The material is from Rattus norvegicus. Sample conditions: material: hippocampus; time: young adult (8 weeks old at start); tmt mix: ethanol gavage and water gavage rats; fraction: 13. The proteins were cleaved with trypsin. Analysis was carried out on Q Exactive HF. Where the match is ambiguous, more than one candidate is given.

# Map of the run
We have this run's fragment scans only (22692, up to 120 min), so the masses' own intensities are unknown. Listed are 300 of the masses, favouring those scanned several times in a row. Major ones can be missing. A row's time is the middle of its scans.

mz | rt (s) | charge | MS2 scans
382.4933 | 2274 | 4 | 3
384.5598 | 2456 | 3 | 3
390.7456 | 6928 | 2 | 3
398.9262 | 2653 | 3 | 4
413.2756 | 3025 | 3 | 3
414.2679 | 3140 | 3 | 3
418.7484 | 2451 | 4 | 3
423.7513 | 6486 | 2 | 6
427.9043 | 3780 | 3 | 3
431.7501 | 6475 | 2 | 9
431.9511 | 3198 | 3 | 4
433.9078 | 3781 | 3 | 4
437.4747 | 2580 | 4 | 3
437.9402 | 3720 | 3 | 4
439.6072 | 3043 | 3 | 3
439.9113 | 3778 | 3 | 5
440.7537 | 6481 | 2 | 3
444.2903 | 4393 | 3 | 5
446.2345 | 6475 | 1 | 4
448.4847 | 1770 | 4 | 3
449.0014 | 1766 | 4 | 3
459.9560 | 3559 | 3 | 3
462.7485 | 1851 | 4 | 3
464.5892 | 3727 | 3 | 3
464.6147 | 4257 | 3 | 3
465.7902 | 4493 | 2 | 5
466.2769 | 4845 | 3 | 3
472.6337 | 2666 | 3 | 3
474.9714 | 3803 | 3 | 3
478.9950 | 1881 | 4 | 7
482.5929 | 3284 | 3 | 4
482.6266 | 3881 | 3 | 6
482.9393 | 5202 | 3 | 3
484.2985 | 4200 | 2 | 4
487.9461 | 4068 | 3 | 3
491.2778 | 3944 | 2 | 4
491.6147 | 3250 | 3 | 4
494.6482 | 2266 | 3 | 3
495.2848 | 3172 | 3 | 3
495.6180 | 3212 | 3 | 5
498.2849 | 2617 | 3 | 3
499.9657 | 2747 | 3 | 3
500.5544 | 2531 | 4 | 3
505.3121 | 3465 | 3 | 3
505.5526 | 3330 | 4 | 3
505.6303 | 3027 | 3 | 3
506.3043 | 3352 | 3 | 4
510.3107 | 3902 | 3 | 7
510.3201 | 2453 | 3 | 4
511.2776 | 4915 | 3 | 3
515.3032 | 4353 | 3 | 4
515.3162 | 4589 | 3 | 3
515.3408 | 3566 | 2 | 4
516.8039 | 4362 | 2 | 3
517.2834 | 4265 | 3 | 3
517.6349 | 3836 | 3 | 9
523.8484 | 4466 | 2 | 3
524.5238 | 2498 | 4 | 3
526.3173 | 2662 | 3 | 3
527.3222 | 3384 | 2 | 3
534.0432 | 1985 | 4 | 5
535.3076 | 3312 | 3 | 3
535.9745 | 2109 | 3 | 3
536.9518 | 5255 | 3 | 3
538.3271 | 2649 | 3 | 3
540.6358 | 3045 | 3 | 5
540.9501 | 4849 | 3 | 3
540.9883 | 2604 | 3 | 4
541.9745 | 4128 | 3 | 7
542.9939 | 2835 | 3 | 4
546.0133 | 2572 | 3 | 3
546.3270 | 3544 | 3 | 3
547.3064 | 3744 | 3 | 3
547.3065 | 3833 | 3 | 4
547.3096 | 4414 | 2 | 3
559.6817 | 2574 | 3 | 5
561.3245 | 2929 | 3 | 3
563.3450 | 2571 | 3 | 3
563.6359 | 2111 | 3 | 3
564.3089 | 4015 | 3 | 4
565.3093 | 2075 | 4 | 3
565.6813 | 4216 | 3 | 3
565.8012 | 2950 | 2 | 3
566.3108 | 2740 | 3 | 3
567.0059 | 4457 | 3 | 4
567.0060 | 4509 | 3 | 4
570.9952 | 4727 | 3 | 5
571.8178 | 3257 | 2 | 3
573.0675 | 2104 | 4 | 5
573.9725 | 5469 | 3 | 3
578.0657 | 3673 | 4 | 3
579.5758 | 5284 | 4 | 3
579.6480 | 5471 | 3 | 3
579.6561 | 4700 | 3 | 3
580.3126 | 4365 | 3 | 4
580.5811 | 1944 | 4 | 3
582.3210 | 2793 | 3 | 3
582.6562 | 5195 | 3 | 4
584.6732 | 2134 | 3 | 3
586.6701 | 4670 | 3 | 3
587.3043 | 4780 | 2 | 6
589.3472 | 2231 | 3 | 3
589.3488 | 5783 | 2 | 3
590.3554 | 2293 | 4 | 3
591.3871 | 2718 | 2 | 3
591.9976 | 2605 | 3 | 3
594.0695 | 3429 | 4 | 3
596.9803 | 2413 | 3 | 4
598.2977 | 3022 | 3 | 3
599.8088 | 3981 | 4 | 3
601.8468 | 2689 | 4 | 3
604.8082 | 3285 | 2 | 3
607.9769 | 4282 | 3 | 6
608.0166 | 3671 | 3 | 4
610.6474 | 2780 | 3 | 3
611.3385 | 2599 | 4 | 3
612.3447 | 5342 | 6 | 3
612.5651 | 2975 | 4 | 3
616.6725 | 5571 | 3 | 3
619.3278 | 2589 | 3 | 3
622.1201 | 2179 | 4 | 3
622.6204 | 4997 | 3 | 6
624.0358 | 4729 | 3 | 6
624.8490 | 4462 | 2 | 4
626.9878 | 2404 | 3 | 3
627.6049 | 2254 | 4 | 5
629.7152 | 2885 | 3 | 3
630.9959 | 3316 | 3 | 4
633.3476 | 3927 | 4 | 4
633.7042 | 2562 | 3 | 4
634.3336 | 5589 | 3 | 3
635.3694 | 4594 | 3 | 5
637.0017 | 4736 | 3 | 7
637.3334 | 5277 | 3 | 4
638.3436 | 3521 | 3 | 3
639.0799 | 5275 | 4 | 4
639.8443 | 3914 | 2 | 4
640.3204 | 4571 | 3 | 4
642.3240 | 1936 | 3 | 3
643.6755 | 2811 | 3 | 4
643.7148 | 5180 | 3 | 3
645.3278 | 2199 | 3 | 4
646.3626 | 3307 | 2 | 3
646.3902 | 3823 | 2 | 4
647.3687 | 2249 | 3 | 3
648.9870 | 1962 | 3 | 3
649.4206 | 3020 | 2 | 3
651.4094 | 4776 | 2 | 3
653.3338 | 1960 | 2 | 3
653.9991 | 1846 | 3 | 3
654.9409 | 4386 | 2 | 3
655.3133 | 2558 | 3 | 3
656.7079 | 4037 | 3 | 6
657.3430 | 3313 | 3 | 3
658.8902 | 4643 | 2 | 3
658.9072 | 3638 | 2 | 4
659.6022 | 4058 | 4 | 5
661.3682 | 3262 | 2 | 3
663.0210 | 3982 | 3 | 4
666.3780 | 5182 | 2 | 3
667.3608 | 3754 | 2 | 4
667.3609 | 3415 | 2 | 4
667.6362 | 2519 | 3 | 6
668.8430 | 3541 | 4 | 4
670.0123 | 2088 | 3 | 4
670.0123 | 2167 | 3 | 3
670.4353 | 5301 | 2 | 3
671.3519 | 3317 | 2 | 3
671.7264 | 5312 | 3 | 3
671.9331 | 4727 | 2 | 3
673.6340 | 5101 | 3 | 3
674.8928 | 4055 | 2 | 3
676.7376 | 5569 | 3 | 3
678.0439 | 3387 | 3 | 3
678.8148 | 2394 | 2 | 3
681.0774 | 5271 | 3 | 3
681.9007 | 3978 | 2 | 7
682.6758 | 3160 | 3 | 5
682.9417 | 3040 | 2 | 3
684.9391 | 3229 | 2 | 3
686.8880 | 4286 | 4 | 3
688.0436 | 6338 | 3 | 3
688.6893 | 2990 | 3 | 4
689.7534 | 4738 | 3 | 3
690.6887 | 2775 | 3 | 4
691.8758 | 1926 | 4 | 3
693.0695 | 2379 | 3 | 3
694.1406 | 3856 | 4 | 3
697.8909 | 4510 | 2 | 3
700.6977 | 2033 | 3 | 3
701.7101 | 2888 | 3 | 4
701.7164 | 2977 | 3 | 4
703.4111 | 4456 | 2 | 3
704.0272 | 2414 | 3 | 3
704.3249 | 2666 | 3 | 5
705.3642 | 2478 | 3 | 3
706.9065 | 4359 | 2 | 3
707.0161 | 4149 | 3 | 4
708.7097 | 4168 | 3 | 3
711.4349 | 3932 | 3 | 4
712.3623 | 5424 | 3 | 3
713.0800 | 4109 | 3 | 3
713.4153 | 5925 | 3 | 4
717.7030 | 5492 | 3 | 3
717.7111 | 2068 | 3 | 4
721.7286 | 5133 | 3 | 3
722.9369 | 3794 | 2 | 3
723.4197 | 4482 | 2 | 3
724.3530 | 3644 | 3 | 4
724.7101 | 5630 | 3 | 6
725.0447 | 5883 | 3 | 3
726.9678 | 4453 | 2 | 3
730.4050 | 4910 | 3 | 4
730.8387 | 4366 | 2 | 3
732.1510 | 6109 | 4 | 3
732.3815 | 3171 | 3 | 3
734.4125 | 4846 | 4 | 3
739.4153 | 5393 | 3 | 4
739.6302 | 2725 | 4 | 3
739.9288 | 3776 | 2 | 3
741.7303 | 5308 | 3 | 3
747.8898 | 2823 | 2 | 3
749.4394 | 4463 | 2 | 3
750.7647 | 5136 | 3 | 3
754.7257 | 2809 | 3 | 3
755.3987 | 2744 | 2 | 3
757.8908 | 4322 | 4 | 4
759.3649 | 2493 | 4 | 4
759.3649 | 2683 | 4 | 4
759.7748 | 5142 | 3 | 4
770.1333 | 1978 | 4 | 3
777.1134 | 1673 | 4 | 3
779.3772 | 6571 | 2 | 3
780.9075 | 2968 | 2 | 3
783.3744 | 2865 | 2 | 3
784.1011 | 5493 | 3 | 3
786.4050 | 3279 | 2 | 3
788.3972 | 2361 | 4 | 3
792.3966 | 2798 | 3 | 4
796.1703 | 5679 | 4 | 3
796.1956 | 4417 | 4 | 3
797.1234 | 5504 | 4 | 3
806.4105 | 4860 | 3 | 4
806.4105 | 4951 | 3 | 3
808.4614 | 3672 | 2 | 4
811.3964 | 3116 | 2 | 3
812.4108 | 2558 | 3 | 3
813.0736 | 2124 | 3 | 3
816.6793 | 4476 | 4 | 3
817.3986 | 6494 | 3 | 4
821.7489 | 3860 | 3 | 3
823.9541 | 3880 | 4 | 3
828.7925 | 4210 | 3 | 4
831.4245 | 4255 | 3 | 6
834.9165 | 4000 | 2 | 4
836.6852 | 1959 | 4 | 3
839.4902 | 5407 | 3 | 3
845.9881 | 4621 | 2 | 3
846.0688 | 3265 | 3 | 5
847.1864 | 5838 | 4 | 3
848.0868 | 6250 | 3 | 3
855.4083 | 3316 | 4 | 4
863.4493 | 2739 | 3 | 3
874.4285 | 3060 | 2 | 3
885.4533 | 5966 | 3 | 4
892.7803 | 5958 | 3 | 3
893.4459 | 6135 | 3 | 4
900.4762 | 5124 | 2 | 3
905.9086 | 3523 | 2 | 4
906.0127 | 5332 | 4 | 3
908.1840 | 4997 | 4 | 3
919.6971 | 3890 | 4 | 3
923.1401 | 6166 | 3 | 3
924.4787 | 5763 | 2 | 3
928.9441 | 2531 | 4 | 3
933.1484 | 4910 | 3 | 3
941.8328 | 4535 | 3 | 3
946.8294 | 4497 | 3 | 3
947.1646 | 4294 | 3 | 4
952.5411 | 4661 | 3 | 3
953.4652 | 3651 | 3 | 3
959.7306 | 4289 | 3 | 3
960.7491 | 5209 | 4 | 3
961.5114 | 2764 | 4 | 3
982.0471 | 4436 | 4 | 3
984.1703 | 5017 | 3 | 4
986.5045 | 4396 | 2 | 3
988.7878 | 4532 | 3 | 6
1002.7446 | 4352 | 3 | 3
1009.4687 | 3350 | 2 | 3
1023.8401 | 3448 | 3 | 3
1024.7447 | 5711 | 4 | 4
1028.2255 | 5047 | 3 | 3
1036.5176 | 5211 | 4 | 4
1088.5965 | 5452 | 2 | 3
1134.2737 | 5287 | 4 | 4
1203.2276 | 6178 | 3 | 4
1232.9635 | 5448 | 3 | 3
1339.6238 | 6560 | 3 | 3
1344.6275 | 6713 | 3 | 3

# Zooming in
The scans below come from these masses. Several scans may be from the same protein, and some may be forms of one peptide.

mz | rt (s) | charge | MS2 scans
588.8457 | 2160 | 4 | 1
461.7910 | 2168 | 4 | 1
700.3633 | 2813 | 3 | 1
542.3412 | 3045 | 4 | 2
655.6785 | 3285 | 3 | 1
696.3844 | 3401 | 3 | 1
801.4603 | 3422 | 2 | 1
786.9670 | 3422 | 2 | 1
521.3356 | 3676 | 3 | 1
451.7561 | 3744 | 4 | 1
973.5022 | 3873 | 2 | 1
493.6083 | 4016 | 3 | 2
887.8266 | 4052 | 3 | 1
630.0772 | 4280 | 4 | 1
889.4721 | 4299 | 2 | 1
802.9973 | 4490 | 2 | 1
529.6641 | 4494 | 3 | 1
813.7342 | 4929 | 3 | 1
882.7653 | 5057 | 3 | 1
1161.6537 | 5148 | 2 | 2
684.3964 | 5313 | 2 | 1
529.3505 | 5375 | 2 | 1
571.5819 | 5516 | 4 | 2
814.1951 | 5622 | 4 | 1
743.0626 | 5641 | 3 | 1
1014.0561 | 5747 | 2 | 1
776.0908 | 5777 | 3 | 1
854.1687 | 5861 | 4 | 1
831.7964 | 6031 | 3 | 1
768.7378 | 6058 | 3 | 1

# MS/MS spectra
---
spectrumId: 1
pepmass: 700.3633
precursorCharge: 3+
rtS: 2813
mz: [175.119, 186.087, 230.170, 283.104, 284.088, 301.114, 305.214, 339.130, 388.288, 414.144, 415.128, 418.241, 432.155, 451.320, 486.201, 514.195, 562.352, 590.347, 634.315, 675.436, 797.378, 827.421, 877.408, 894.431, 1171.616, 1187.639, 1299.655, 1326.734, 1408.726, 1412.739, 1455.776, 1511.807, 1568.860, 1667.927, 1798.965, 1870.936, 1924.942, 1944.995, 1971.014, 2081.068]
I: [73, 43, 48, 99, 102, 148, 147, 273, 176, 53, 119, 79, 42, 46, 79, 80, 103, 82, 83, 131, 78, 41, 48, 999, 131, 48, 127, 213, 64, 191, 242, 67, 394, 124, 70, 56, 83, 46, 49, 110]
Marked peaks: y1 (175.12), y4 (418.24), y6 (634.32), y7 (797.38), y8 (894.43), y9 (1326.73), y10 (1455.78), y11 (1568.86), y12 (1667.93), y13 (1798.97), y15 (1971.01), b2 (186.09), b3 (301.11), b4 (432.16), y8-NH3 (877.41), b3-H2O (283.10), b3-NH3 (284.09), b4-H2O (414.14), b4-NH3 (415.13), b5-NH3 (514.20), b8-H2O (1187.64), int(EK[TMTpro]) (562.35), int(LEK[TMTpro]) (675.44), whole tag (305.21)
Candidate sequences:
* QGDMVLEK[TMTpro]PYSEATAR, 0.99
From: AFG3 like matrix AAA peptidase subunit 2 (Afg3l2, F1LN92)

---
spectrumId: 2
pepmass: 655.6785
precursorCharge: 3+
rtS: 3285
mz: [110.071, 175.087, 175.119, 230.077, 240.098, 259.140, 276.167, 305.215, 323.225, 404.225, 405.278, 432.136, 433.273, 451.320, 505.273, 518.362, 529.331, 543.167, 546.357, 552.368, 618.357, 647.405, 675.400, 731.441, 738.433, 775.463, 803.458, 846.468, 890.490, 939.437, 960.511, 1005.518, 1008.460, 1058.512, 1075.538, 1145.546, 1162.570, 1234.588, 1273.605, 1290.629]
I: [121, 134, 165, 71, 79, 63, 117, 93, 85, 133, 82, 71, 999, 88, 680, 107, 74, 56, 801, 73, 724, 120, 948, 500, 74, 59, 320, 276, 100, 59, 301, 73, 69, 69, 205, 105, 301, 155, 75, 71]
Marked peaks: y1 (175.12), y2 (276.17), y3 (404.23), y4 (505.27), y5 (618.36), y6 (731.44), y7 (846.47), y8 (960.51), y9 (1075.54), y10 (1162.57), y11 (1290.63), b1 (433.27), b2 (546.36), b3 (675.40), b4 (803.46), b5 (890.49), b6 (1005.52), b8 (1234.59), y2-NH3 (259.14), y9-NH3 (1058.51), y10-NH3 (1145.55), y11-NH3 (1273.61), b2-NH3 (529.33), a1 (405.28), a2 (518.36), a3 (647.41), a4 (775.46), int(DN) (230.08), int(SDND) (432.14), whole tag (305.22)
Candidate sequences:
* [TMTpro]-QLEQSDNDLLTQTR, 0.99
From: RUN and FYVE domain containing 2 (Rufy2, A0A8I5ZTG8)

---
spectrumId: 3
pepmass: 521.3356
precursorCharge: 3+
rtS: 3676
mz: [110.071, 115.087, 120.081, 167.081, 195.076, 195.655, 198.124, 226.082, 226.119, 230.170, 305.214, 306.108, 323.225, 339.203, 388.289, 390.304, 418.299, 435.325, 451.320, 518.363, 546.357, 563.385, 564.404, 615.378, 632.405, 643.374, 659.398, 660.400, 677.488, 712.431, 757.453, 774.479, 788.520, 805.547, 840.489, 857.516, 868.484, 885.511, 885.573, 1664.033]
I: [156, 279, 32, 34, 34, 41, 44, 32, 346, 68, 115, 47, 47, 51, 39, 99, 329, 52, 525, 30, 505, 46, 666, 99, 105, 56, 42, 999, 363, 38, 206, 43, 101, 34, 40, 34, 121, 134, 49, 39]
Marked peaks: y1 (451.32), y2 (564.40), y3 (677.49), y4 (805.55), b1 (418.30), b2 (546.36), b3 (660.40), b4 (757.45), b5 (885.51), y4-NH3 (788.52), y5-NH3 (885.57), b3-NH3 (643.37), b5-NH3 (868.48), a1 (390.30), a2 (518.36), a3 (632.41), a5 (857.52), int(PQ-CO) (198.12), int(PQ) (226.12), int(PQI) (339.20), whole tag (305.21)
Candidate sequences:
* [TMTpro]-IQNPQILK[TMTpro], 0.99
From: Lipopolysaccharide-responsive and beige-like anchor protein (Lrba, A0A0G2JYR4)

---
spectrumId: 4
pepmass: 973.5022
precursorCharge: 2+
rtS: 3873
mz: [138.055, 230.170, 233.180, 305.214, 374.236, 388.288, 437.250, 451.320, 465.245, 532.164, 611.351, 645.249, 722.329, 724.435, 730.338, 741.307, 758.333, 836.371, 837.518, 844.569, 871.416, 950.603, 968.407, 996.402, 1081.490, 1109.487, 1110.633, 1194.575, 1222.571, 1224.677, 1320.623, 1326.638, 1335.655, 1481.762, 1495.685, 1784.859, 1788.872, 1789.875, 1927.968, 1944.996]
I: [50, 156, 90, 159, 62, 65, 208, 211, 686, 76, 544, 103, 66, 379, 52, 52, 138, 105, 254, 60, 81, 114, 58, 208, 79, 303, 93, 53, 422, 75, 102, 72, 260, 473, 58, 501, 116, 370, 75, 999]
Marked peaks: y1 (451.32), y2 (611.35), y3 (724.44), y4 (837.52), y5 (950.60), y6 (1110.63), y7 (1224.68), y9 (1481.76), b1 (465.25), b3 (722.33), b4 (836.37), b5 (996.40), b6 (1109.49), b7 (1222.57), b8 (1335.66), b9 (1495.69), a1 (437.25), a5 (968.41), a6 (1081.49), a7 (1194.58), int(PC[Carbamidomethyl]NC[Carbamidomethyl]) (532.16), int(PC[Carbamidomethyl]NC[Carbamidomethyl]L) (645.25), int(PC[Carbamidomethyl]NC[Carbamidomethyl]LL) (758.33), whole tag (305.21)
Candidate sequences:
* [TMTpro]-C[Carbamidomethyl]PC[Carbamidomethyl]NC[Carbamidomethyl]LLIC[Carbamidomethyl]K[TMTpro], 0.99
From: Type 2 phosphatidylinositol 4,5-bisphosphate 4-phosphatase (Pip4p2, Q4V888) (or a close relative)

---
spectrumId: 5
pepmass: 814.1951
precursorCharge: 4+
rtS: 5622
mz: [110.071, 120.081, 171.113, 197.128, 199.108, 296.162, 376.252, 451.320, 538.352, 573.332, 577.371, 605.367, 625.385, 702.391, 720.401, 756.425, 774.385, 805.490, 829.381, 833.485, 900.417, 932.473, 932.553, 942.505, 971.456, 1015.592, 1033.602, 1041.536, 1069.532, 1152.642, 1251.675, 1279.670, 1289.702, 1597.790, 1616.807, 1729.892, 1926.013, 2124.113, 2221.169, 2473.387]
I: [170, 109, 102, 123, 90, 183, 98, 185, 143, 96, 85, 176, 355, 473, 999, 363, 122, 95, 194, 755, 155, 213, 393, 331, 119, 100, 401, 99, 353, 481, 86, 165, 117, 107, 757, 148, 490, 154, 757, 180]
Marked peaks: y1 (451.32), y2 (538.35), y3 (625.39), y4 (756.43), y5 (942.51), y7 (1152.64), y8 (1289.70), y11 (1616.81), y12 (1729.89), y14 (1926.01), y16 (2124.11), y17 (2221.17), b1 (376.25), b4 (720.40), b5 (833.49), b6 (932.55), b7 (1033.60), b4-H2O (702.39), b7-H2O (1015.59), a5 (805.49), int(TP-CO) (171.11), int(PV) (197.13), int(TP) (199.11), int(TPP) (296.16), int(PPTPVI) (605.37), immonium H (110.07)
Candidate sequences:
* [TMTpro]-AGWTIVTPPTPVIPDDHPLWMSSK[TMTpro], 0.99
From: Glycine amidinotransferase, mitochondrial (Gatm, P50442)

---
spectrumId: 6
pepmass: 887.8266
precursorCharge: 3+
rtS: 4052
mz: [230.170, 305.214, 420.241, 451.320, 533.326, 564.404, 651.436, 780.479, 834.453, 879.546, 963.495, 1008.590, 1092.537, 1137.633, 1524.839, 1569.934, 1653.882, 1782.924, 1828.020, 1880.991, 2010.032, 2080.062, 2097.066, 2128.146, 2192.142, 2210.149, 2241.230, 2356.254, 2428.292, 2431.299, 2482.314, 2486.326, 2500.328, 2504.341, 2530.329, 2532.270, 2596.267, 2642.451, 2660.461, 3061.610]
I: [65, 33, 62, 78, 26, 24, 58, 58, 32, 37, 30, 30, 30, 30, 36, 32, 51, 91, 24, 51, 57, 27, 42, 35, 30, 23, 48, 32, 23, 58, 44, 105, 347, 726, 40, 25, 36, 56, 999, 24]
Marked peaks: y1 (451.32), y2 (564.40), y3 (651.44), y4 (780.48), y5 (879.55), y6 (1008.59), y7 (1137.63), y8 (1569.93), y10 (1828.02), b1 (420.24), b2 (533.33), b5 (834.45), b6 (963.50), b7 (1092.54), b8 (1524.84), b9 (1653.88), b10 (1782.92), b13-H2O (2080.06), whole tag (305.21)
Candidate sequences:
* [TMTpro]-DITAEEEK[TMTpro]EEVESLK[TMTpro], 0.99
From: Pantothenate kinase 2 (Pank2, F1LT70)

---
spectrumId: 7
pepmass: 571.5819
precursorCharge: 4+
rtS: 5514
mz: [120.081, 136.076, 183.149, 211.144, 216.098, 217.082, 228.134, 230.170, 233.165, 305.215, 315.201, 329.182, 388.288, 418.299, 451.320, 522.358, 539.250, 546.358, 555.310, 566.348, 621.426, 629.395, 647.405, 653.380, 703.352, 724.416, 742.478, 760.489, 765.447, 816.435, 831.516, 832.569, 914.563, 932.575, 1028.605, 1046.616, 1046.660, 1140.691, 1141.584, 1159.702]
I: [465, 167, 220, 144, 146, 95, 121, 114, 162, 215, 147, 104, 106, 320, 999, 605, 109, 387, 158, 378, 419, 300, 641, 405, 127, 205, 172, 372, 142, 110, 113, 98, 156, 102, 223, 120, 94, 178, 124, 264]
Marked peaks: y1 (451.32), y2 (566.35), y3 (653.38), y4 (724.42), b1 (418.30), b2 (546.36), b3 (647.41), b4 (760.49), b6 (932.58), b7 (1046.62), b8 (1159.70), b3-H2O (629.40), b4-H2O (742.48), b6-H2O (914.56), b7-H2O (1028.61), int(TN) (216.10), int(SE) (217.08), int(NL) (228.13), int(TNL) (329.18), whole tag (305.22)
Candidate sequences:
* [TMTpro]-LQTLATNLLASEASDK[TMTpro], 0.99
From: WD repeat-containing protein 7 (Wdr7, Q9ERH3)

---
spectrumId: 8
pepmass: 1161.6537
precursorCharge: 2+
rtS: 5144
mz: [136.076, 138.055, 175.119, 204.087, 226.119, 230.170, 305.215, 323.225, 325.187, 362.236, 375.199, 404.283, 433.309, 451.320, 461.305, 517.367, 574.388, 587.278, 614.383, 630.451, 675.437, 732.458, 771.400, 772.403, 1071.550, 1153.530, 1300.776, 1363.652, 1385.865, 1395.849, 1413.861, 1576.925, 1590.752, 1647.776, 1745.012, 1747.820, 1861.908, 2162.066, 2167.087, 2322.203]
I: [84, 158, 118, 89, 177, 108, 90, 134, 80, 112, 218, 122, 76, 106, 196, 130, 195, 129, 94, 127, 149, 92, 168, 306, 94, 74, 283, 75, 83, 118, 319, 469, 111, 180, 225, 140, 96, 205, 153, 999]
Marked peaks: y1 (451.32), y2 (614.38), b1 (404.28), b2 (517.37), b3 (630.45), y1-H2O (433.31), immonium Y (136.08), whole tag (305.22)
Candidate sequences:
* [TMTpro]-VIIWTENGQSYIYK[TMTpro], 0.90
From: WD repeat-containing protein 7 (Wdr7, Q9ERH3)
Probable second peptide in the scan: [TMTpro]-GVLTGPEYEALDALPDAER, charge 2, m/z 1160.60; its peaks: y1 (175.12), y3 (375.20), b2 (461.31), b3 (574.39), y5 (587.28), b4 (675.44), b5 (732.46), y7 (771.40)

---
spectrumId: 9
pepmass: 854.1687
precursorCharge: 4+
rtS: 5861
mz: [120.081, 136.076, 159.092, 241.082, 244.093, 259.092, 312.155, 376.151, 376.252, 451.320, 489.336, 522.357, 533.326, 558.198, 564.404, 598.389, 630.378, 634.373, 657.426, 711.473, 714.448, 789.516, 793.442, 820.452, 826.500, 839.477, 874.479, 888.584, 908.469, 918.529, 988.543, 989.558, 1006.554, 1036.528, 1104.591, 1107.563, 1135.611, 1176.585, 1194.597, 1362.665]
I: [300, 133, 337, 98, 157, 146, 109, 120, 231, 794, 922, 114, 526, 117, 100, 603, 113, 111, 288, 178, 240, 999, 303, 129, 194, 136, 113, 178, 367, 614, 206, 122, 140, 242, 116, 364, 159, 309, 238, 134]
Marked peaks: y1 (451.32), y2 (598.39), y3 (711.47), y4 (826.50), y5 (989.56), y6 (1104.59), b2 (533.33), b3 (630.38), b4 (793.44), b5 (908.47), b6 (1036.53), b7 (1107.56), b8 (1194.60), b8-H2O (1176.59), b9-H2O (1362.67), int(DQ) (244.09), int(PYD) (376.15), immonium F (120.08), immonium Y (136.08), immonium W (159.09)
Candidate sequences:
* [TMTpro]-DLPYDQASWESEDVEIQDYDLFK[TMTpro], 0.99
From: Chromodomain-helicase-DNA-binding protein 4 (Chd4, E9PU01)

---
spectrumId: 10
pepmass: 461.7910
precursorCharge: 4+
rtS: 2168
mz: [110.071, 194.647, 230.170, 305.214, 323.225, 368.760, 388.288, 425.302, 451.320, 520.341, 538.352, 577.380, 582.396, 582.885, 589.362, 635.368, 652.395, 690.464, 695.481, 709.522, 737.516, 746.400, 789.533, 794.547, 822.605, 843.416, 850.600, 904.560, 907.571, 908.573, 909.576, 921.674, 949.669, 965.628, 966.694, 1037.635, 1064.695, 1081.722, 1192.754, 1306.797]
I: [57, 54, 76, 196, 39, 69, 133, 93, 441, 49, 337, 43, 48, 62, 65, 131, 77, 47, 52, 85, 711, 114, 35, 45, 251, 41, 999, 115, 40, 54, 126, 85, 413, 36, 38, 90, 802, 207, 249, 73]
Marked peaks: y1 (451.32), y2 (538.35), y3 (652.40), b1 (737.52), b2 (850.60), b3 (949.67), b4 (1064.70), b5 (1192.75), b6 (1306.80), y2-H2O (520.34), y3-NH3 (635.37), a1 (709.52), a2 (822.61), a3 (921.67), whole tag (305.21)
Candidate sequences:
* [TMTpro]-K[TMTpro]IVDQNSK[TMTpro], 0.99
From: Carboxypeptidase E (Cpe, P15087)

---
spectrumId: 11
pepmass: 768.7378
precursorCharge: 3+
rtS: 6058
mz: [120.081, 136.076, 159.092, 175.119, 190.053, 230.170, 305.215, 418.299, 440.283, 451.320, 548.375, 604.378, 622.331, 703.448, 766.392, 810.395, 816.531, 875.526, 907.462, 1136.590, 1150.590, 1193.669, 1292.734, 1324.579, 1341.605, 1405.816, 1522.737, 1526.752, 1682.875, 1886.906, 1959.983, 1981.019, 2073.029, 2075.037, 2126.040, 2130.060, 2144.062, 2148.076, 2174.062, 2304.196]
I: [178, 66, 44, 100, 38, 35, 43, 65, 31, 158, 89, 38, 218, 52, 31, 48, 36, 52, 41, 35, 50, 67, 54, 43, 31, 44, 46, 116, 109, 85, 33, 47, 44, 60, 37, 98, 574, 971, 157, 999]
Marked peaks: y1 (175.12), y6 (622.33), y9 (907.46), y13 (1341.61), y17 (1886.91), b1 (418.30), b2 (604.38), b3 (703.45), b4 (816.53), b12 (1682.88), b15 (1959.98), y13-NH3 (1324.58), parent (2304.20), immonium F (120.08), immonium Y (136.08), immonium W (159.09), whole tag (305.22)
Candidate sequences:
* [TMTpro]-LWVIFPGEEGLDYGGVAR with a sodium ion in place of a proton (+21.982 Da) (unlocalised), 0.90
From: E3 ubiquitin-protein ligase (Itch, A0A0G2K9T1)

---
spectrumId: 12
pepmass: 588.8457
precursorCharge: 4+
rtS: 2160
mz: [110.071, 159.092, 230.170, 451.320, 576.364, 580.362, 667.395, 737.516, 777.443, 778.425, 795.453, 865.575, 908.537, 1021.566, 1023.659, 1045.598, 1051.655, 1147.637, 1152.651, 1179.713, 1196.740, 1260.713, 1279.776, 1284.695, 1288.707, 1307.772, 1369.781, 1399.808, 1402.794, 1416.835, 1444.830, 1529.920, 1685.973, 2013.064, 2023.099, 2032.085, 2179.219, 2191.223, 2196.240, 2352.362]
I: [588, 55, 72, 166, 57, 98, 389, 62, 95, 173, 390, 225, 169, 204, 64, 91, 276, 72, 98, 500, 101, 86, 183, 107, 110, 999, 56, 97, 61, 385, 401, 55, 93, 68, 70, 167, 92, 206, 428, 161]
Marked peaks: y1 (451.32), y2 (580.36), y3 (667.40), y4 (795.45), y5 (908.54), y6 (1045.60), b1 (737.52), b2 (865.58), b3 (1051.66), b4 (1179.71), b5 (1307.77), b6 (1444.83), b8 (1685.97), y4-H2O (777.44), y4-NH3 (778.43), y8-NH3 (1284.70), a3 (1023.66), a5 (1279.78), a6 (1416.84), parent (2352.36), immonium H (110.07), immonium W (159.09)
Candidate sequences:
* [TMTpro]-K[TMTpro]QWQQHIQSEK[TMTpro], 0.99
From: Zinc finger CCCH-type containing 7B (Zc3h7b, A0ABK0L6W0)

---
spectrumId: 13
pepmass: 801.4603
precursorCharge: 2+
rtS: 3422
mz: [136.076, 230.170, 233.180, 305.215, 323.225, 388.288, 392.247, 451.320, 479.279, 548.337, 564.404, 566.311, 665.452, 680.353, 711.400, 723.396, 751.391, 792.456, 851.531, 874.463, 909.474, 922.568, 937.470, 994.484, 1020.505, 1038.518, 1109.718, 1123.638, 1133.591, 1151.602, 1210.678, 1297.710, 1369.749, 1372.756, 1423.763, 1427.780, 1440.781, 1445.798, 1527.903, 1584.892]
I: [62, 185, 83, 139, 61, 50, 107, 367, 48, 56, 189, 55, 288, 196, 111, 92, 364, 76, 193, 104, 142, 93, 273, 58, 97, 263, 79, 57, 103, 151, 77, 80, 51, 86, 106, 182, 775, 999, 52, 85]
Marked peaks: y1 (451.32), y2 (564.40), y3 (665.45), y4 (851.53), y5 (922.57), y7 (1123.64), y8 (1210.68), b1 (392.25), b2 (479.28), b3 (566.31), b4 (680.35), b5 (751.39), b6 (937.47), b7 (1038.52), b8 (1151.60), b7-H2O (1020.51), b8-H2O (1133.59), a5 (723.40), a6 (909.47), parent-H2O++ (792.46), whole tag (305.22)
Candidate sequences:
* [TMTpro]-SSSNAWTLK[TMTpro], 0.99
From: Phosphoinositide 3-kinase regulatory subunit 4 (Pik3r4, P0C0R5)

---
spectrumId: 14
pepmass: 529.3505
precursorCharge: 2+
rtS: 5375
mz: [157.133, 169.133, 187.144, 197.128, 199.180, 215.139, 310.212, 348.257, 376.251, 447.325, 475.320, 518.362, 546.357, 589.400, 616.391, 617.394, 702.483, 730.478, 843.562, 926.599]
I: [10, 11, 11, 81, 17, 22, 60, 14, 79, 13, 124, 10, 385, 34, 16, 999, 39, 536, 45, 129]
Marked peaks: nothing assigned
Candidate sequences: not identified

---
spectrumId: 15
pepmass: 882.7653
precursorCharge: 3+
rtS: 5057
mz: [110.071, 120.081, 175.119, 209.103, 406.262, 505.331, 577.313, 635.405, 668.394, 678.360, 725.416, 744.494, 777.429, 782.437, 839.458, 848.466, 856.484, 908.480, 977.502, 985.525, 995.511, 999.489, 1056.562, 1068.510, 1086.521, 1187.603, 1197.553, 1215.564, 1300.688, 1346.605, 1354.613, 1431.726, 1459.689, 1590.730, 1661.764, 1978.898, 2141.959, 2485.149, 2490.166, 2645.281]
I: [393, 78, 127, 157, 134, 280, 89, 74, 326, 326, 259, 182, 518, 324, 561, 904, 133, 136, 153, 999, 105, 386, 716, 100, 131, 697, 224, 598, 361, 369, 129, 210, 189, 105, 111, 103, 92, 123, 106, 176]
Marked peaks: y1 (175.12), y5 (577.31), y6 (678.36), y7 (777.43), y8 (848.47), y9 (985.53), y10 (1056.56), y11 (1187.60), y12 (1300.69), y13 (1431.73), y19 (1978.90), y20 (2141.96), b1 (406.26), b2 (505.33), b3 (668.39), b4 (725.42), b5 (782.44), b6 (839.46), b7 (999.49), b8 (1086.52), b9 (1215.56), b10 (1346.61), b11 (1459.69), b12 (1590.73), b13 (1661.76), b8-H2O (1068.51), b9-H2O (1197.55), int(AH) (209.10), immonium H (110.07)
Candidate sequences:
* [TMTpro]-TVYGGGC[Carbamidomethyl]SEMLMAHAVTMLASR, 0.99
From: T-complex protein 1 subunit beta (Cct2, Q5XIM9)

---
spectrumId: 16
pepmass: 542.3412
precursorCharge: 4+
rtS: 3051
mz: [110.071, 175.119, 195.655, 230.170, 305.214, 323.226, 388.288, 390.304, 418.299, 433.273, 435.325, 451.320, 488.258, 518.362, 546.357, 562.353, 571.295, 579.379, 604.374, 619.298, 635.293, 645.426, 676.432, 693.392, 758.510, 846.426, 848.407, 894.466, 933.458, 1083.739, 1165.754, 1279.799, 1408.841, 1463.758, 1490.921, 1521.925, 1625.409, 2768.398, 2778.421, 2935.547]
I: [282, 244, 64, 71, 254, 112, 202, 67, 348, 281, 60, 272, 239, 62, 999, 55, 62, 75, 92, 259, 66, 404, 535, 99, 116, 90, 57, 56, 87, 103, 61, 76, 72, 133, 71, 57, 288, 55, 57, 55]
Marked peaks: y1 (451.32), y2 (579.38), y3 (676.43), y5 (1165.75), y6 (1279.80), y7 (1408.84), y8 (1521.93), b1 (433.27), b2 (546.36), b3 (645.43), b4 (758.51), b8 (1490.92), y2-NH3 (562.35), a2 (518.36), int(NGK[TMTpro]) (604.37), whole tag (305.21)
Candidate sequences:
* [TMTpro]-QLVLENGK[TMTpro]PQK[TMTpro], 0.99
From: Elongation of very long chain fatty acids protein 4 (Elovl4, A6I1R8)
Probable second peptide in the scan: [TMTpro]-IQM[Oxidation]SNLMNQAR, charge 3, m/z 542.62; its peaks: y1 (175.12), y4 (488.26), y5 (619.30), b3 (693.39), y7 (846.43), b5 (894.47), y8 (933.46)

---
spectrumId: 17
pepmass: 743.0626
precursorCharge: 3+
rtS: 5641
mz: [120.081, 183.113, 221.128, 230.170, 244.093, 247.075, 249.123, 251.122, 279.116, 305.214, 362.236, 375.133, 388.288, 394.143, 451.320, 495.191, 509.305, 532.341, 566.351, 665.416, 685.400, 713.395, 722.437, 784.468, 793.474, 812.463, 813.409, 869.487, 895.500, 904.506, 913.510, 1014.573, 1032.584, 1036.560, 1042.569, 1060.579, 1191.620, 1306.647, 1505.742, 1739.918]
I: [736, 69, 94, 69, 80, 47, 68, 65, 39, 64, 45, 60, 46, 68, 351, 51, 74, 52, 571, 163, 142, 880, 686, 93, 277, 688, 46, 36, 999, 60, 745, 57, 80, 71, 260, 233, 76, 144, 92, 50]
Marked peaks: y1 (451.32), y2 (566.35), y3 (665.42), y4 (722.44), y5 (793.47), y7 (1036.56), b1 (362.24), b2 (509.31), b4 (713.40), b5 (812.46), b6 (913.51), b7 (1060.58), b8 (1191.62), b9 (1306.65), b11 (1505.74), y6-NH3 (904.51), b6-H2O (895.50), b7-H2O (1042.57), a4 (685.40), a5 (784.47), a7 (1032.58), int(TF-CO) (221.13), int(DQ) (244.09), int(MD) (247.08), int(TF) (249.12), int(FM-CO) (251.12), int(FM) (279.12), int(MDQ) (375.13), int(FMD) (394.14), int(TFMD) (495.19), immonium F (120.08), whole tag (305.21)
Candidate sequences:
* [TMTpro]-GFGFVTFMDQAGVDK[TMTpro], 0.99
From: RNA-binding protein Musashi homolog 1 (Msi1, Q8K3P4)

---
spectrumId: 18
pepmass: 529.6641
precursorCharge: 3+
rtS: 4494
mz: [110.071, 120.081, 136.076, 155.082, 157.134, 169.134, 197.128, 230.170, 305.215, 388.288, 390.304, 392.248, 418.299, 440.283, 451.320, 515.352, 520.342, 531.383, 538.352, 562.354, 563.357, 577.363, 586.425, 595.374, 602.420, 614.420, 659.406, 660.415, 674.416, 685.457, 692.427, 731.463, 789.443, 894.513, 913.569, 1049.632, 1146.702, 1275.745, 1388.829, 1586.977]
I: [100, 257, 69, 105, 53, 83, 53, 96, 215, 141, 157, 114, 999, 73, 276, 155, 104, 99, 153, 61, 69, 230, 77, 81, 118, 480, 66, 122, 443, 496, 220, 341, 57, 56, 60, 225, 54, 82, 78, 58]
Marked peaks: nothing assigned
Candidate sequences: no confident match

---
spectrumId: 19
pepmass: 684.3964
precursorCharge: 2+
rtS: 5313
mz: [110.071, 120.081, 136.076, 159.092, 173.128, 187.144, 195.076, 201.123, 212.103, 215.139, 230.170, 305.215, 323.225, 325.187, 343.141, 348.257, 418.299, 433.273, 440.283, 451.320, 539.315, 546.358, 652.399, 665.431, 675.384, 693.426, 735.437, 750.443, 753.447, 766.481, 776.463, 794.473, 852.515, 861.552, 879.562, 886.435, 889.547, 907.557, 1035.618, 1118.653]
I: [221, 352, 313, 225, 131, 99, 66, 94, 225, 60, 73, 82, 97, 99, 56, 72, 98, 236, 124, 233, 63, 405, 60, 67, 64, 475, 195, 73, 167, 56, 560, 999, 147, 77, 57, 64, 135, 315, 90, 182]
Marked peaks: b1 (433.27), b2 (546.36), b3 (693.43), b4 (794.47), b5 (907.56), b6 (1035.62), b4-H2O (776.46), b5-H2O (889.55), b7-H2O (1118.65), a3 (665.43), a4 (766.48), a5 (879.56), int(TV-CO) (173.13), int(TL-CO) (187.14), int(TV) (201.12), int(TL) (215.14), immonium F (120.08), whole tag (305.22)
Candidate sequences:
* [TMTpro]-QLFTLQTVN, 0.99
From: ubiquitinyl hydrolase 1 (Usp11, A0A8L2QN44)

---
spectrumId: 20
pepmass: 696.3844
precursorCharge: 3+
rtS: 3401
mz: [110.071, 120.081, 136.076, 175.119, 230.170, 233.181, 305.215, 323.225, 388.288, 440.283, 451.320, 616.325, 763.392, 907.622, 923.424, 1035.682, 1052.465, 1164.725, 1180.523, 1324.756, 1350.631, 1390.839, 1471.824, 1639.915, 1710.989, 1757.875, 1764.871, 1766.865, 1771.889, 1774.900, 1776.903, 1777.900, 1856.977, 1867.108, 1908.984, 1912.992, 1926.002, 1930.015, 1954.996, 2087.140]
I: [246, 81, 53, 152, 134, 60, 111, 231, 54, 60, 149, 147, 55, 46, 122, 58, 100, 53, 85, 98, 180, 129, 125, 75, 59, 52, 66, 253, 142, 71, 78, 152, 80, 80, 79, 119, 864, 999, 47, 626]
Marked peaks: y1 (175.12), y5 (616.33), y6 (763.39), y7 (923.42), y8 (1052.47), y9 (1180.52), y11 (1350.63), b3 (907.62), b4 (1035.68), b5 (1164.73), b6 (1324.76), b7 (1471.82), b9 (1639.92), parent (2087.14), immonium F (120.08), whole tag (305.22)
Candidate sequences:
* [TMTpro]-K[TMTpro]GLQEC[Carbamidomethyl]FPAIC[Carbamidomethyl]R, 0.99
From: WD repeat-containing protein 7 (Wdr7, Q9ERH3)

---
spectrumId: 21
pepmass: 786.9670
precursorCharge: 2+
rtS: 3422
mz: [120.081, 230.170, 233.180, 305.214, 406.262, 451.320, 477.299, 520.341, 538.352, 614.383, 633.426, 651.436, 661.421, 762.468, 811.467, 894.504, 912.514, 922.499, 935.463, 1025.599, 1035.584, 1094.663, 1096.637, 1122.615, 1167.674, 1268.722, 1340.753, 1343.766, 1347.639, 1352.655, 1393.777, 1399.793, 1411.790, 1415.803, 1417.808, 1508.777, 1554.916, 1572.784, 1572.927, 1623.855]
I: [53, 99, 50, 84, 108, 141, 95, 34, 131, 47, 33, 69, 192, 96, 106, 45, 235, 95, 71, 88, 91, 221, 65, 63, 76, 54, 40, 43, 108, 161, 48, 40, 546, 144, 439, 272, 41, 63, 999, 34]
Marked peaks: y1 (451.32), y2 (538.35), y3 (651.44), y4 (811.47), y5 (912.51), y6 (1025.60), y7 (1096.64), y8 (1167.67), b1 (406.26), b2 (477.30), b4 (661.42), b5 (762.47), b6 (922.50), b7 (1035.58), b8 (1122.62), y3-H2O (633.43), y5-H2O (894.50), a3 (520.34), parent (1572.93), whole tag (305.21)
Candidate sequences:
* [TMTpro]-TAAITC[Carbamidomethyl]LSK[TMTpro], 0.99
From: WD repeat-containing protein 7 (Wdr7, Q9ERH3)

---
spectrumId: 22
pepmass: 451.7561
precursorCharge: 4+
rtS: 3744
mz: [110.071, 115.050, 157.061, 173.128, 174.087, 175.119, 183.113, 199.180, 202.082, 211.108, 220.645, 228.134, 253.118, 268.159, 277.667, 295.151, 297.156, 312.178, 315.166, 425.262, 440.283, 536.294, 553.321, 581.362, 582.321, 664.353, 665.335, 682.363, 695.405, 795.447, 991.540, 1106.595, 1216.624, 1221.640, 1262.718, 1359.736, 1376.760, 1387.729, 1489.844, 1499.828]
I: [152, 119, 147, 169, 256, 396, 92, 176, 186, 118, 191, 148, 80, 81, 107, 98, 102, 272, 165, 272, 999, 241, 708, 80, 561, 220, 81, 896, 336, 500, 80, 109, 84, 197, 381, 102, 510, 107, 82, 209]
Marked peaks: y1 (175.12), y2 (312.18), y3 (425.26), y4 (553.32), y5 (682.36), y6 (795.45), y2-NH3 (295.15), y4-NH3 (536.29), y5-H2O (664.35), y5-NH3 (665.34), immonium H (110.07)
Candidate sequences:
* [TMTpro]-NSLINYLEQIHR, 0.99
From: Carboxypeptidase E (Cpe, P15087)

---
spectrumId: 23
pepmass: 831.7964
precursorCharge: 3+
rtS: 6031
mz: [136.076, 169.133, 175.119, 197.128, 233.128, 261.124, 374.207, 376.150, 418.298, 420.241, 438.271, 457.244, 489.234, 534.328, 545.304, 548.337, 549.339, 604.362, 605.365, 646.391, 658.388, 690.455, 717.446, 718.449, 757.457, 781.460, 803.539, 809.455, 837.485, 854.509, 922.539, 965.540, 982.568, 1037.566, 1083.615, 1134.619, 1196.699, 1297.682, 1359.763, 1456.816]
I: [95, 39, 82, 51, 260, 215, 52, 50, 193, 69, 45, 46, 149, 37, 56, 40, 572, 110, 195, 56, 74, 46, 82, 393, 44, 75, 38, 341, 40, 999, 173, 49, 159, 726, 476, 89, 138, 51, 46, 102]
Marked peaks: y1 (175.12), y4 (545.30), y5 (658.39), y6 (757.46), y7 (854.51), y8 (982.57), y9 (1083.62), y10 (1196.70), y11 (1359.76), y12 (1456.82), b1 (418.30), b2 (549.34), b3 (646.39), b4 (809.46), b5 (922.54), b6 (1037.57), b7 (1134.62), b8 (1297.68), y7-NH3 (837.49), y8-NH3 (965.54), a4 (781.46), int(PV-CO) (169.13), int(PV) (197.13), int(PY-CO) (233.13), int(PY) (261.12), int(PYL) (374.21), int(DPY) (376.15), int(QPVI) (438.27), int(PYLD) (489.23), immonium Y (136.08)
Candidate sequences:
* [TMTpro]-LMPYLDPYITQPVIQIER, 0.99
From: Phosphoinositide 3-kinase regulatory subunit 4 (Pik3r4, P0C0R5)

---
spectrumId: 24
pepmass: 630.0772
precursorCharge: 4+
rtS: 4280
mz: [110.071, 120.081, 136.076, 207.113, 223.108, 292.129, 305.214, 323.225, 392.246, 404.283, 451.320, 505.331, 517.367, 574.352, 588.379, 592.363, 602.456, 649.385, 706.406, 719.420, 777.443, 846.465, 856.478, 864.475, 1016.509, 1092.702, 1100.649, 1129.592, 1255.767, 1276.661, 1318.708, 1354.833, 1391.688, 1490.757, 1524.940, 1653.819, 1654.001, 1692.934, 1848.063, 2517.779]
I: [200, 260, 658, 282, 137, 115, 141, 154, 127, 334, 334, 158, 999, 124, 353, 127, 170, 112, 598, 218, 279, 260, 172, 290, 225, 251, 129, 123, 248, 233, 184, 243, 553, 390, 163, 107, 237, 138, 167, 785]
Marked peaks: y1 (451.32), y2 (588.38), y3 (719.42), y4 (856.48), y5 (1016.51), y6 (1129.59), y7 (1276.66), y8 (1391.69), y9 (1490.76), y10 (1653.82), b1 (392.25), b2 (505.33), b3 (592.36), b4 (649.39), b5 (706.41), b6 (777.44), b7 (864.48), b3-H2O (574.35), b7-H2O (846.47), immonium H (110.07), immonium F (120.08), immonium Y (136.08), whole tag (305.21)
Candidate sequences:
* [TMTpro]-SLSGGASYVDFLC[Carbamidomethyl]HMHK[TMTpro], 0.99
From: SEC24 homolog C, COPII coat complex component (Sec24c, A0A0G2K626)

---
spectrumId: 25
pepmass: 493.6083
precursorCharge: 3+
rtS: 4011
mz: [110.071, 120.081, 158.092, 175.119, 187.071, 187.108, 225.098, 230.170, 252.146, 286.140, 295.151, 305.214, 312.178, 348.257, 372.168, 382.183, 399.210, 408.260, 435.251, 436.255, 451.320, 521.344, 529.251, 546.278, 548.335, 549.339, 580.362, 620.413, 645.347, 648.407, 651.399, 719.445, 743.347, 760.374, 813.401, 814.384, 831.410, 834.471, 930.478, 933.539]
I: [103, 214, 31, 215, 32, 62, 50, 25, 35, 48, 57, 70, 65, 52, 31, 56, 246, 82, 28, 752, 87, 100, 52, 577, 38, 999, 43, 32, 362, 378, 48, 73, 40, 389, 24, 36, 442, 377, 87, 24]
Marked peaks: y1 (175.12), y2 (312.18), y3 (399.21), y4 (546.28), y5 (645.35), y6 (760.37), y7 (831.41), y8 (930.48), b1 (436.26), b2 (549.34), b3 (648.41), b4 (719.45), b5 (834.47), b6 (933.54), y1-NH3 (158.09), y2-NH3 (295.15), y3-NH3 (382.18), y4-NH3 (529.25), y6-NH3 (743.35), y7-H2O (813.40), y7-NH3 (814.38), a1 (408.26), a2 (521.34), a3 (620.41), int(AD) (187.07), int(SH) (225.10), int(VAD) (286.14), int(FSH) (372.17), immonium H (110.07), immonium F (120.08), whole tag (305.21)
Candidate sequences:
* [TMTpro]-MIVADVFSHR, 0.99
From: ubiquitinyl hydrolase 1 (Usp11, A0A8L2QN44)

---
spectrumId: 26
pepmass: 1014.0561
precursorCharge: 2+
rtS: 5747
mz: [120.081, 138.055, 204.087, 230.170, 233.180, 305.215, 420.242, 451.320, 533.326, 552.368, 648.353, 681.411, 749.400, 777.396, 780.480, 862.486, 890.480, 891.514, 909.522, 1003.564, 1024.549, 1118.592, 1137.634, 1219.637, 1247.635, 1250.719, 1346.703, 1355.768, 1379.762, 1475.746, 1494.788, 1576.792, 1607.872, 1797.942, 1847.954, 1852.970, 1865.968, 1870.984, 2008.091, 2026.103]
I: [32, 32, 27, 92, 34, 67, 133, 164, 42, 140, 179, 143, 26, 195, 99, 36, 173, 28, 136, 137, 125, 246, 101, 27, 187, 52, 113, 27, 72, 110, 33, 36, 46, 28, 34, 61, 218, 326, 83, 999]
Marked peaks: y1 (451.32), y2 (552.37), y3 (681.41), y4 (780.48), y5 (909.52), y6 (1024.55), y7 (1137.63), y8 (1250.72), y9 (1379.76), y10 (1494.79), y11 (1607.87), b1 (420.24), b2 (533.33), b3 (648.35), b4 (777.40), b5 (890.48), b6 (1003.56), b7 (1118.59), b8 (1247.64), b9 (1346.70), b10 (1475.75), b11 (1576.79), y5-H2O (891.51), a4 (749.40), a5 (862.49), a8 (1219.64), whole tag (305.22)
Candidate sequences:
* [TMTpro]-DLDELLDEVETK[TMTpro], 0.99
From: Cilia- and flagella-associated protein 418 (Cfap418, Q6AY71)

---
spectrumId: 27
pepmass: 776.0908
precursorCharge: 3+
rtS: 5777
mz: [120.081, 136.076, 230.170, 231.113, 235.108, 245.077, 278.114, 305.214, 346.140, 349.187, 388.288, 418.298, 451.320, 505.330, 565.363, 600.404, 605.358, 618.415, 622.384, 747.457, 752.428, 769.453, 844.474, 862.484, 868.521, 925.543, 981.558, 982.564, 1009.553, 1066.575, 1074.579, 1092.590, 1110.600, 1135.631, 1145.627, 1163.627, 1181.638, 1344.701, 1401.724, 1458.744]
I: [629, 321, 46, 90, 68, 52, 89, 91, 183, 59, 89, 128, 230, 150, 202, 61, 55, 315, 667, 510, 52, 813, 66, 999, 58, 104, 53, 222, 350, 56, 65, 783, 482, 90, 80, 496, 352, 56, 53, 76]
Marked peaks: y1 (451.32), y2 (565.36), y3 (622.38), y4 (769.45), y5 (868.52), y6 (925.54), y7 (982.56), y8 (1145.63), b1 (418.30), b2 (505.33), b3 (618.42), b4 (747.46), b5 (862.48), b6 (1009.55), b7 (1110.60), b8 (1181.64), b9 (1344.70), b10 (1401.72), b11 (1458.74), y3-NH3 (605.36), y4-NH3 (752.43), b3-H2O (600.40), b5-H2O (844.47), b7-H2O (1092.59), b8-H2O (1163.63), a6 (981.56), int(AY) (235.11), int(ED) (245.08), int(YGG) (278.11), immonium F (120.08), immonium Y (136.08), whole tag (305.21)
Candidate sequences:
* [TMTpro]-LSIEDFTAYGGVFGNK[TMTpro], 0.99
From: V-type proton ATPase subunit S1 (Atp6ap1, O54715)

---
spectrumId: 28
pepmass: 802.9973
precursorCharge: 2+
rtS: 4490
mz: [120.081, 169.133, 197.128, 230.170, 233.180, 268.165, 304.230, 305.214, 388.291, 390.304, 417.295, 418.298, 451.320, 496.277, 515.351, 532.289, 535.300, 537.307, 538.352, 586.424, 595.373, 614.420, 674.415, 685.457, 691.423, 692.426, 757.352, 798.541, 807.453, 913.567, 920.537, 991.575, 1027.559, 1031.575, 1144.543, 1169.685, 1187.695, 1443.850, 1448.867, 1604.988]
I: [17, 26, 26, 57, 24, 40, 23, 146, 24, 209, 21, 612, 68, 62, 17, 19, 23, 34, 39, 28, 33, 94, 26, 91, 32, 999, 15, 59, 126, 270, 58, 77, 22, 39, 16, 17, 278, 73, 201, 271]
Marked peaks: y1 (451.32), y2 (538.35), y3 (595.37), y4 (692.43), y5 (807.45), y6 (920.54), y7 (991.58), y9 (1187.70), b1 (418.30), b2 (515.35), b3 (614.42), b4 (685.46), b5 (798.54), b6 (913.57), y4-H2O (674.42), y8-NH3++ (537.31), y9-H2O (1169.69), a1 (390.30), a3 (586.42), parent (1604.99), int(PV-CO) (169.13), int(PV) (197.13), int(PVA) (268.17), int(PVALD) (496.28), whole tag (305.21)
Candidate sequences:
* [TMTpro]-LPVALDPGSK[TMTpro], 0.99
From: Dolichyl-diphosphooligosaccharide--protein glycosyltransferase subunit 1 (Rpn1, P07153)

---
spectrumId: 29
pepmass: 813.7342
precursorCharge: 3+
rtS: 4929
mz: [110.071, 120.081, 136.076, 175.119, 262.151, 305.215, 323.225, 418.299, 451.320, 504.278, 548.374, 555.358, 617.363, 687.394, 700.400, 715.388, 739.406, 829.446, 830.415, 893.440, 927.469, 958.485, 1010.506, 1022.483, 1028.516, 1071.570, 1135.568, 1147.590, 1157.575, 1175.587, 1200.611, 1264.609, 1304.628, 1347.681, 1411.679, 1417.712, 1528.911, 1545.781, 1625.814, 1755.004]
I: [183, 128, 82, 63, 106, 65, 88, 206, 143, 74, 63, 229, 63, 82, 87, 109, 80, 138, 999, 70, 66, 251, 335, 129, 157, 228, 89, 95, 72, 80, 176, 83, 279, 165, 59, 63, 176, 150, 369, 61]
Marked peaks: y1 (175.12), y2 (262.15), y4 (504.28), y5 (617.36), y7 (893.44), y8 (1022.48), y9 (1135.57), y10 (1264.61), y11 (1411.68), b1 (418.30), b2 (555.36), b3 (715.39), b4 (830.42), b5 (927.47), b6 (1028.52), b7 (1175.59), b8 (1304.63), b9 (1417.71), y6-CH4SO (700.40), y7-CH4SO (829.45), y8-CH4SO (958.49), y9-CH4SO (1071.57), y10-CH4SO (1200.61), y11-CH4SO (1347.68), y13-CH4SO (1545.78), b6-H2O (1010.51), b7-H2O (1157.58), a3 (687.39), a7 (1147.59), immonium H (110.07), immonium F (120.08), whole tag (305.22)
Candidate sequences:
* [TMTpro]-LHC[Carbamidomethyl]DPTFELEEM[Oxidation]ILESR, 0.99
From: Serine/threonine-protein kinase 32C (Stk32c, D4A3D9)

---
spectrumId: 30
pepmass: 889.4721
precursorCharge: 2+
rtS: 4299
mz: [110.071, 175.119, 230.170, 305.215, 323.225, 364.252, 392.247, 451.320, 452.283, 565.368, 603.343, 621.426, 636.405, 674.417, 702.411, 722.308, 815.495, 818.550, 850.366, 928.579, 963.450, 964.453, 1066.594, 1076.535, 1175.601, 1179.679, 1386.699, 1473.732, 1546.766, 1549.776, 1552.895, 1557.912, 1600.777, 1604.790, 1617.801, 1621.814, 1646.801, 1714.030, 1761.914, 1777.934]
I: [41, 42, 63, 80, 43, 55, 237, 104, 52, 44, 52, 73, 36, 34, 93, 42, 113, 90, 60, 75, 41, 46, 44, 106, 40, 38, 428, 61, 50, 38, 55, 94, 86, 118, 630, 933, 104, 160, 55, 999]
Marked peaks: y1 (175.12), y5 (722.31), y6 (850.37), y7 (963.45), y8 (1076.54), y9 (1175.60), y11 (1386.70), b1 (392.25), b3 (603.34), b4 (702.41), b5 (815.50), b6 (928.58), a1 (364.25), a4 (674.42), parent (1777.93), whole tag (305.22), y7 M+1 (964.45)
Candidate sequences:
* [TMTpro]-SPNVLLQNLC[Carbamidomethyl]C[Carbamidomethyl]R, 0.99
From: Tubulin gamma complex component 3 (Tubgcp3, A0A8I6GLP6)

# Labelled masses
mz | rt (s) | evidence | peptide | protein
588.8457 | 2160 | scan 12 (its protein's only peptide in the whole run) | [TMTpro]-K[TMTpro]QWQQHIQSEK[TMTpro] | Zc3h7b (rests on one peptide)
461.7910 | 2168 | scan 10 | [TMTpro]-K[TMTpro]IVDQNSK[TMTpro] | Cpe
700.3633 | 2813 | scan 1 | QGDMVLEK[TMTpro]PYSEATAR | Afg3l2
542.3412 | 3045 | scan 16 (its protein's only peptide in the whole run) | [TMTpro]-QLVLENGK[TMTpro]PQK[TMTpro] | Elovl4 (rests on one peptide)
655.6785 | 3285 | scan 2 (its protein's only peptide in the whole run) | [TMTpro]-QLEQSDNDLLTQTR | Rufy2 (rests on one peptide)
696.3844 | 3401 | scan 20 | [TMTpro]-K[TMTpro]GLQEC[Carbamidomethyl]FPAIC[Carbamidomethyl]R | Wdr7
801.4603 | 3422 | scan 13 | [TMTpro]-SSSNAWTLK[TMTpro] | Pik3r4
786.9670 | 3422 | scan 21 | [TMTpro]-TAAITC[Carbamidomethyl]LSK[TMTpro] | Wdr7
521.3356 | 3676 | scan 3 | [TMTpro]-IQNPQILK[TMTpro] | Lrba
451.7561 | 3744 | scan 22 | [TMTpro]-NSLINYLEQIHR | Cpe
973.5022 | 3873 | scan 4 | [TMTpro]-C[Carbamidomethyl]PC[Carbamidomethyl]NC[Carbamidomethyl]LLIC[Carbamidomethyl]K[TMTpro] | Pip4p2 (or a close relative)
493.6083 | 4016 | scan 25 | [TMTpro]-MIVADVFSHR | Usp11
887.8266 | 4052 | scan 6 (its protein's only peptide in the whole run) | [TMTpro]-DITAEEEK[TMTpro]EEVESLK[TMTpro] | Pank2 (rests on one peptide)
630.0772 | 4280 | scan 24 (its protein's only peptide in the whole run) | [TMTpro]-SLSGGASYVDFLC[Carbamidomethyl]HMHK[TMTpro] | Sec24c (rests on one peptide)
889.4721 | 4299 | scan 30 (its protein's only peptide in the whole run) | [TMTpro]-SPNVLLQNLC[Carbamidomethyl]C[Carbamidomethyl]R | Tubgcp3 (rests on one peptide)
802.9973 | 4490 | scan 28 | [TMTpro]-LPVALDPGSK[TMTpro] | Rpn1
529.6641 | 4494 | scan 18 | unlabelled | -
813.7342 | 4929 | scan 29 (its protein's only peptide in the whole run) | [TMTpro]-LHC[Carbamidomethyl]DPTFELEEM[Oxidation]ILESR | Stk32c (rests on one peptide)
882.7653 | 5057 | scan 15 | [TMTpro]-TVYGGGC[Carbamidomethyl]SEMLMAHAVTMLASR | Cct2
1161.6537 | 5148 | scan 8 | [TMTpro]-VIIWTENGQSYIYK[TMTpro] | Wdr7
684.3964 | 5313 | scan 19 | [TMTpro]-QLFTLQTVN | Usp11
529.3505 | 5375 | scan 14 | unlabelled | -
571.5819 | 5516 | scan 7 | [TMTpro]-LQTLATNLLASEASDK[TMTpro] | Wdr7
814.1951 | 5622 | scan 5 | [TMTpro]-AGWTIVTPPTPVIPDDHPLWMSSK[TMTpro] | Gatm
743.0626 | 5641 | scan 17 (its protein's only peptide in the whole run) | [TMTpro]-GFGFVTFMDQAGVDK[TMTpro] | Msi1 (rests on one peptide)
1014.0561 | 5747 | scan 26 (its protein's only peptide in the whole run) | [TMTpro]-DLDELLDEVETK[TMTpro] | Cfap418 (rests on one peptide)
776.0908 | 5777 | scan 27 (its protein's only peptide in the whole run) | [TMTpro]-LSIEDFTAYGGVFGNK[TMTpro] | Atp6ap1 (rests on one peptide)
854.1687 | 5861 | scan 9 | [TMTpro]-DLPYDQASWESEDVEIQDYDLFK[TMTpro] | Chd4
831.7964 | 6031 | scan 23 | [TMTpro]-LMPYLDPYITQPVIQIER | Pik3r4
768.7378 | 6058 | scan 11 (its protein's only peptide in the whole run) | [TMTpro]-LWVIFPGEEGLDYGGVAR plus a sodium ion in place of a proton (+21.982 Da), site not determined | Itch (rests on one peptide)

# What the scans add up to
- Scans 7, 8, 20 and 21: 4 peptides of WD repeat-containing protein 7 (Wdr7, Q9ERH3). These scans cover residues 64-72, 271-284, 648-663 and 1342-1353 of its 1488 residues.
- Scans 10 and 22: 2 peptides of Carboxypeptidase E (Cpe, P15087). These scans cover residues 217-224 and 363-374 of its 476 residues.
- Scans 13 and 23: 2 peptides of Phosphoinositide 3-kinase regulatory subunit 4 (Pik3r4, P0C0R5). These scans cover residues 695-712 and 1128-1136 of its 1358 residues.
- Scans 19 and 25: 2 peptides of ubiquitinyl hydrolase 1 (Usp11, A0A8L2QN44). These scans cover residues 983-992 and 1169-1177 of its 1416 residues.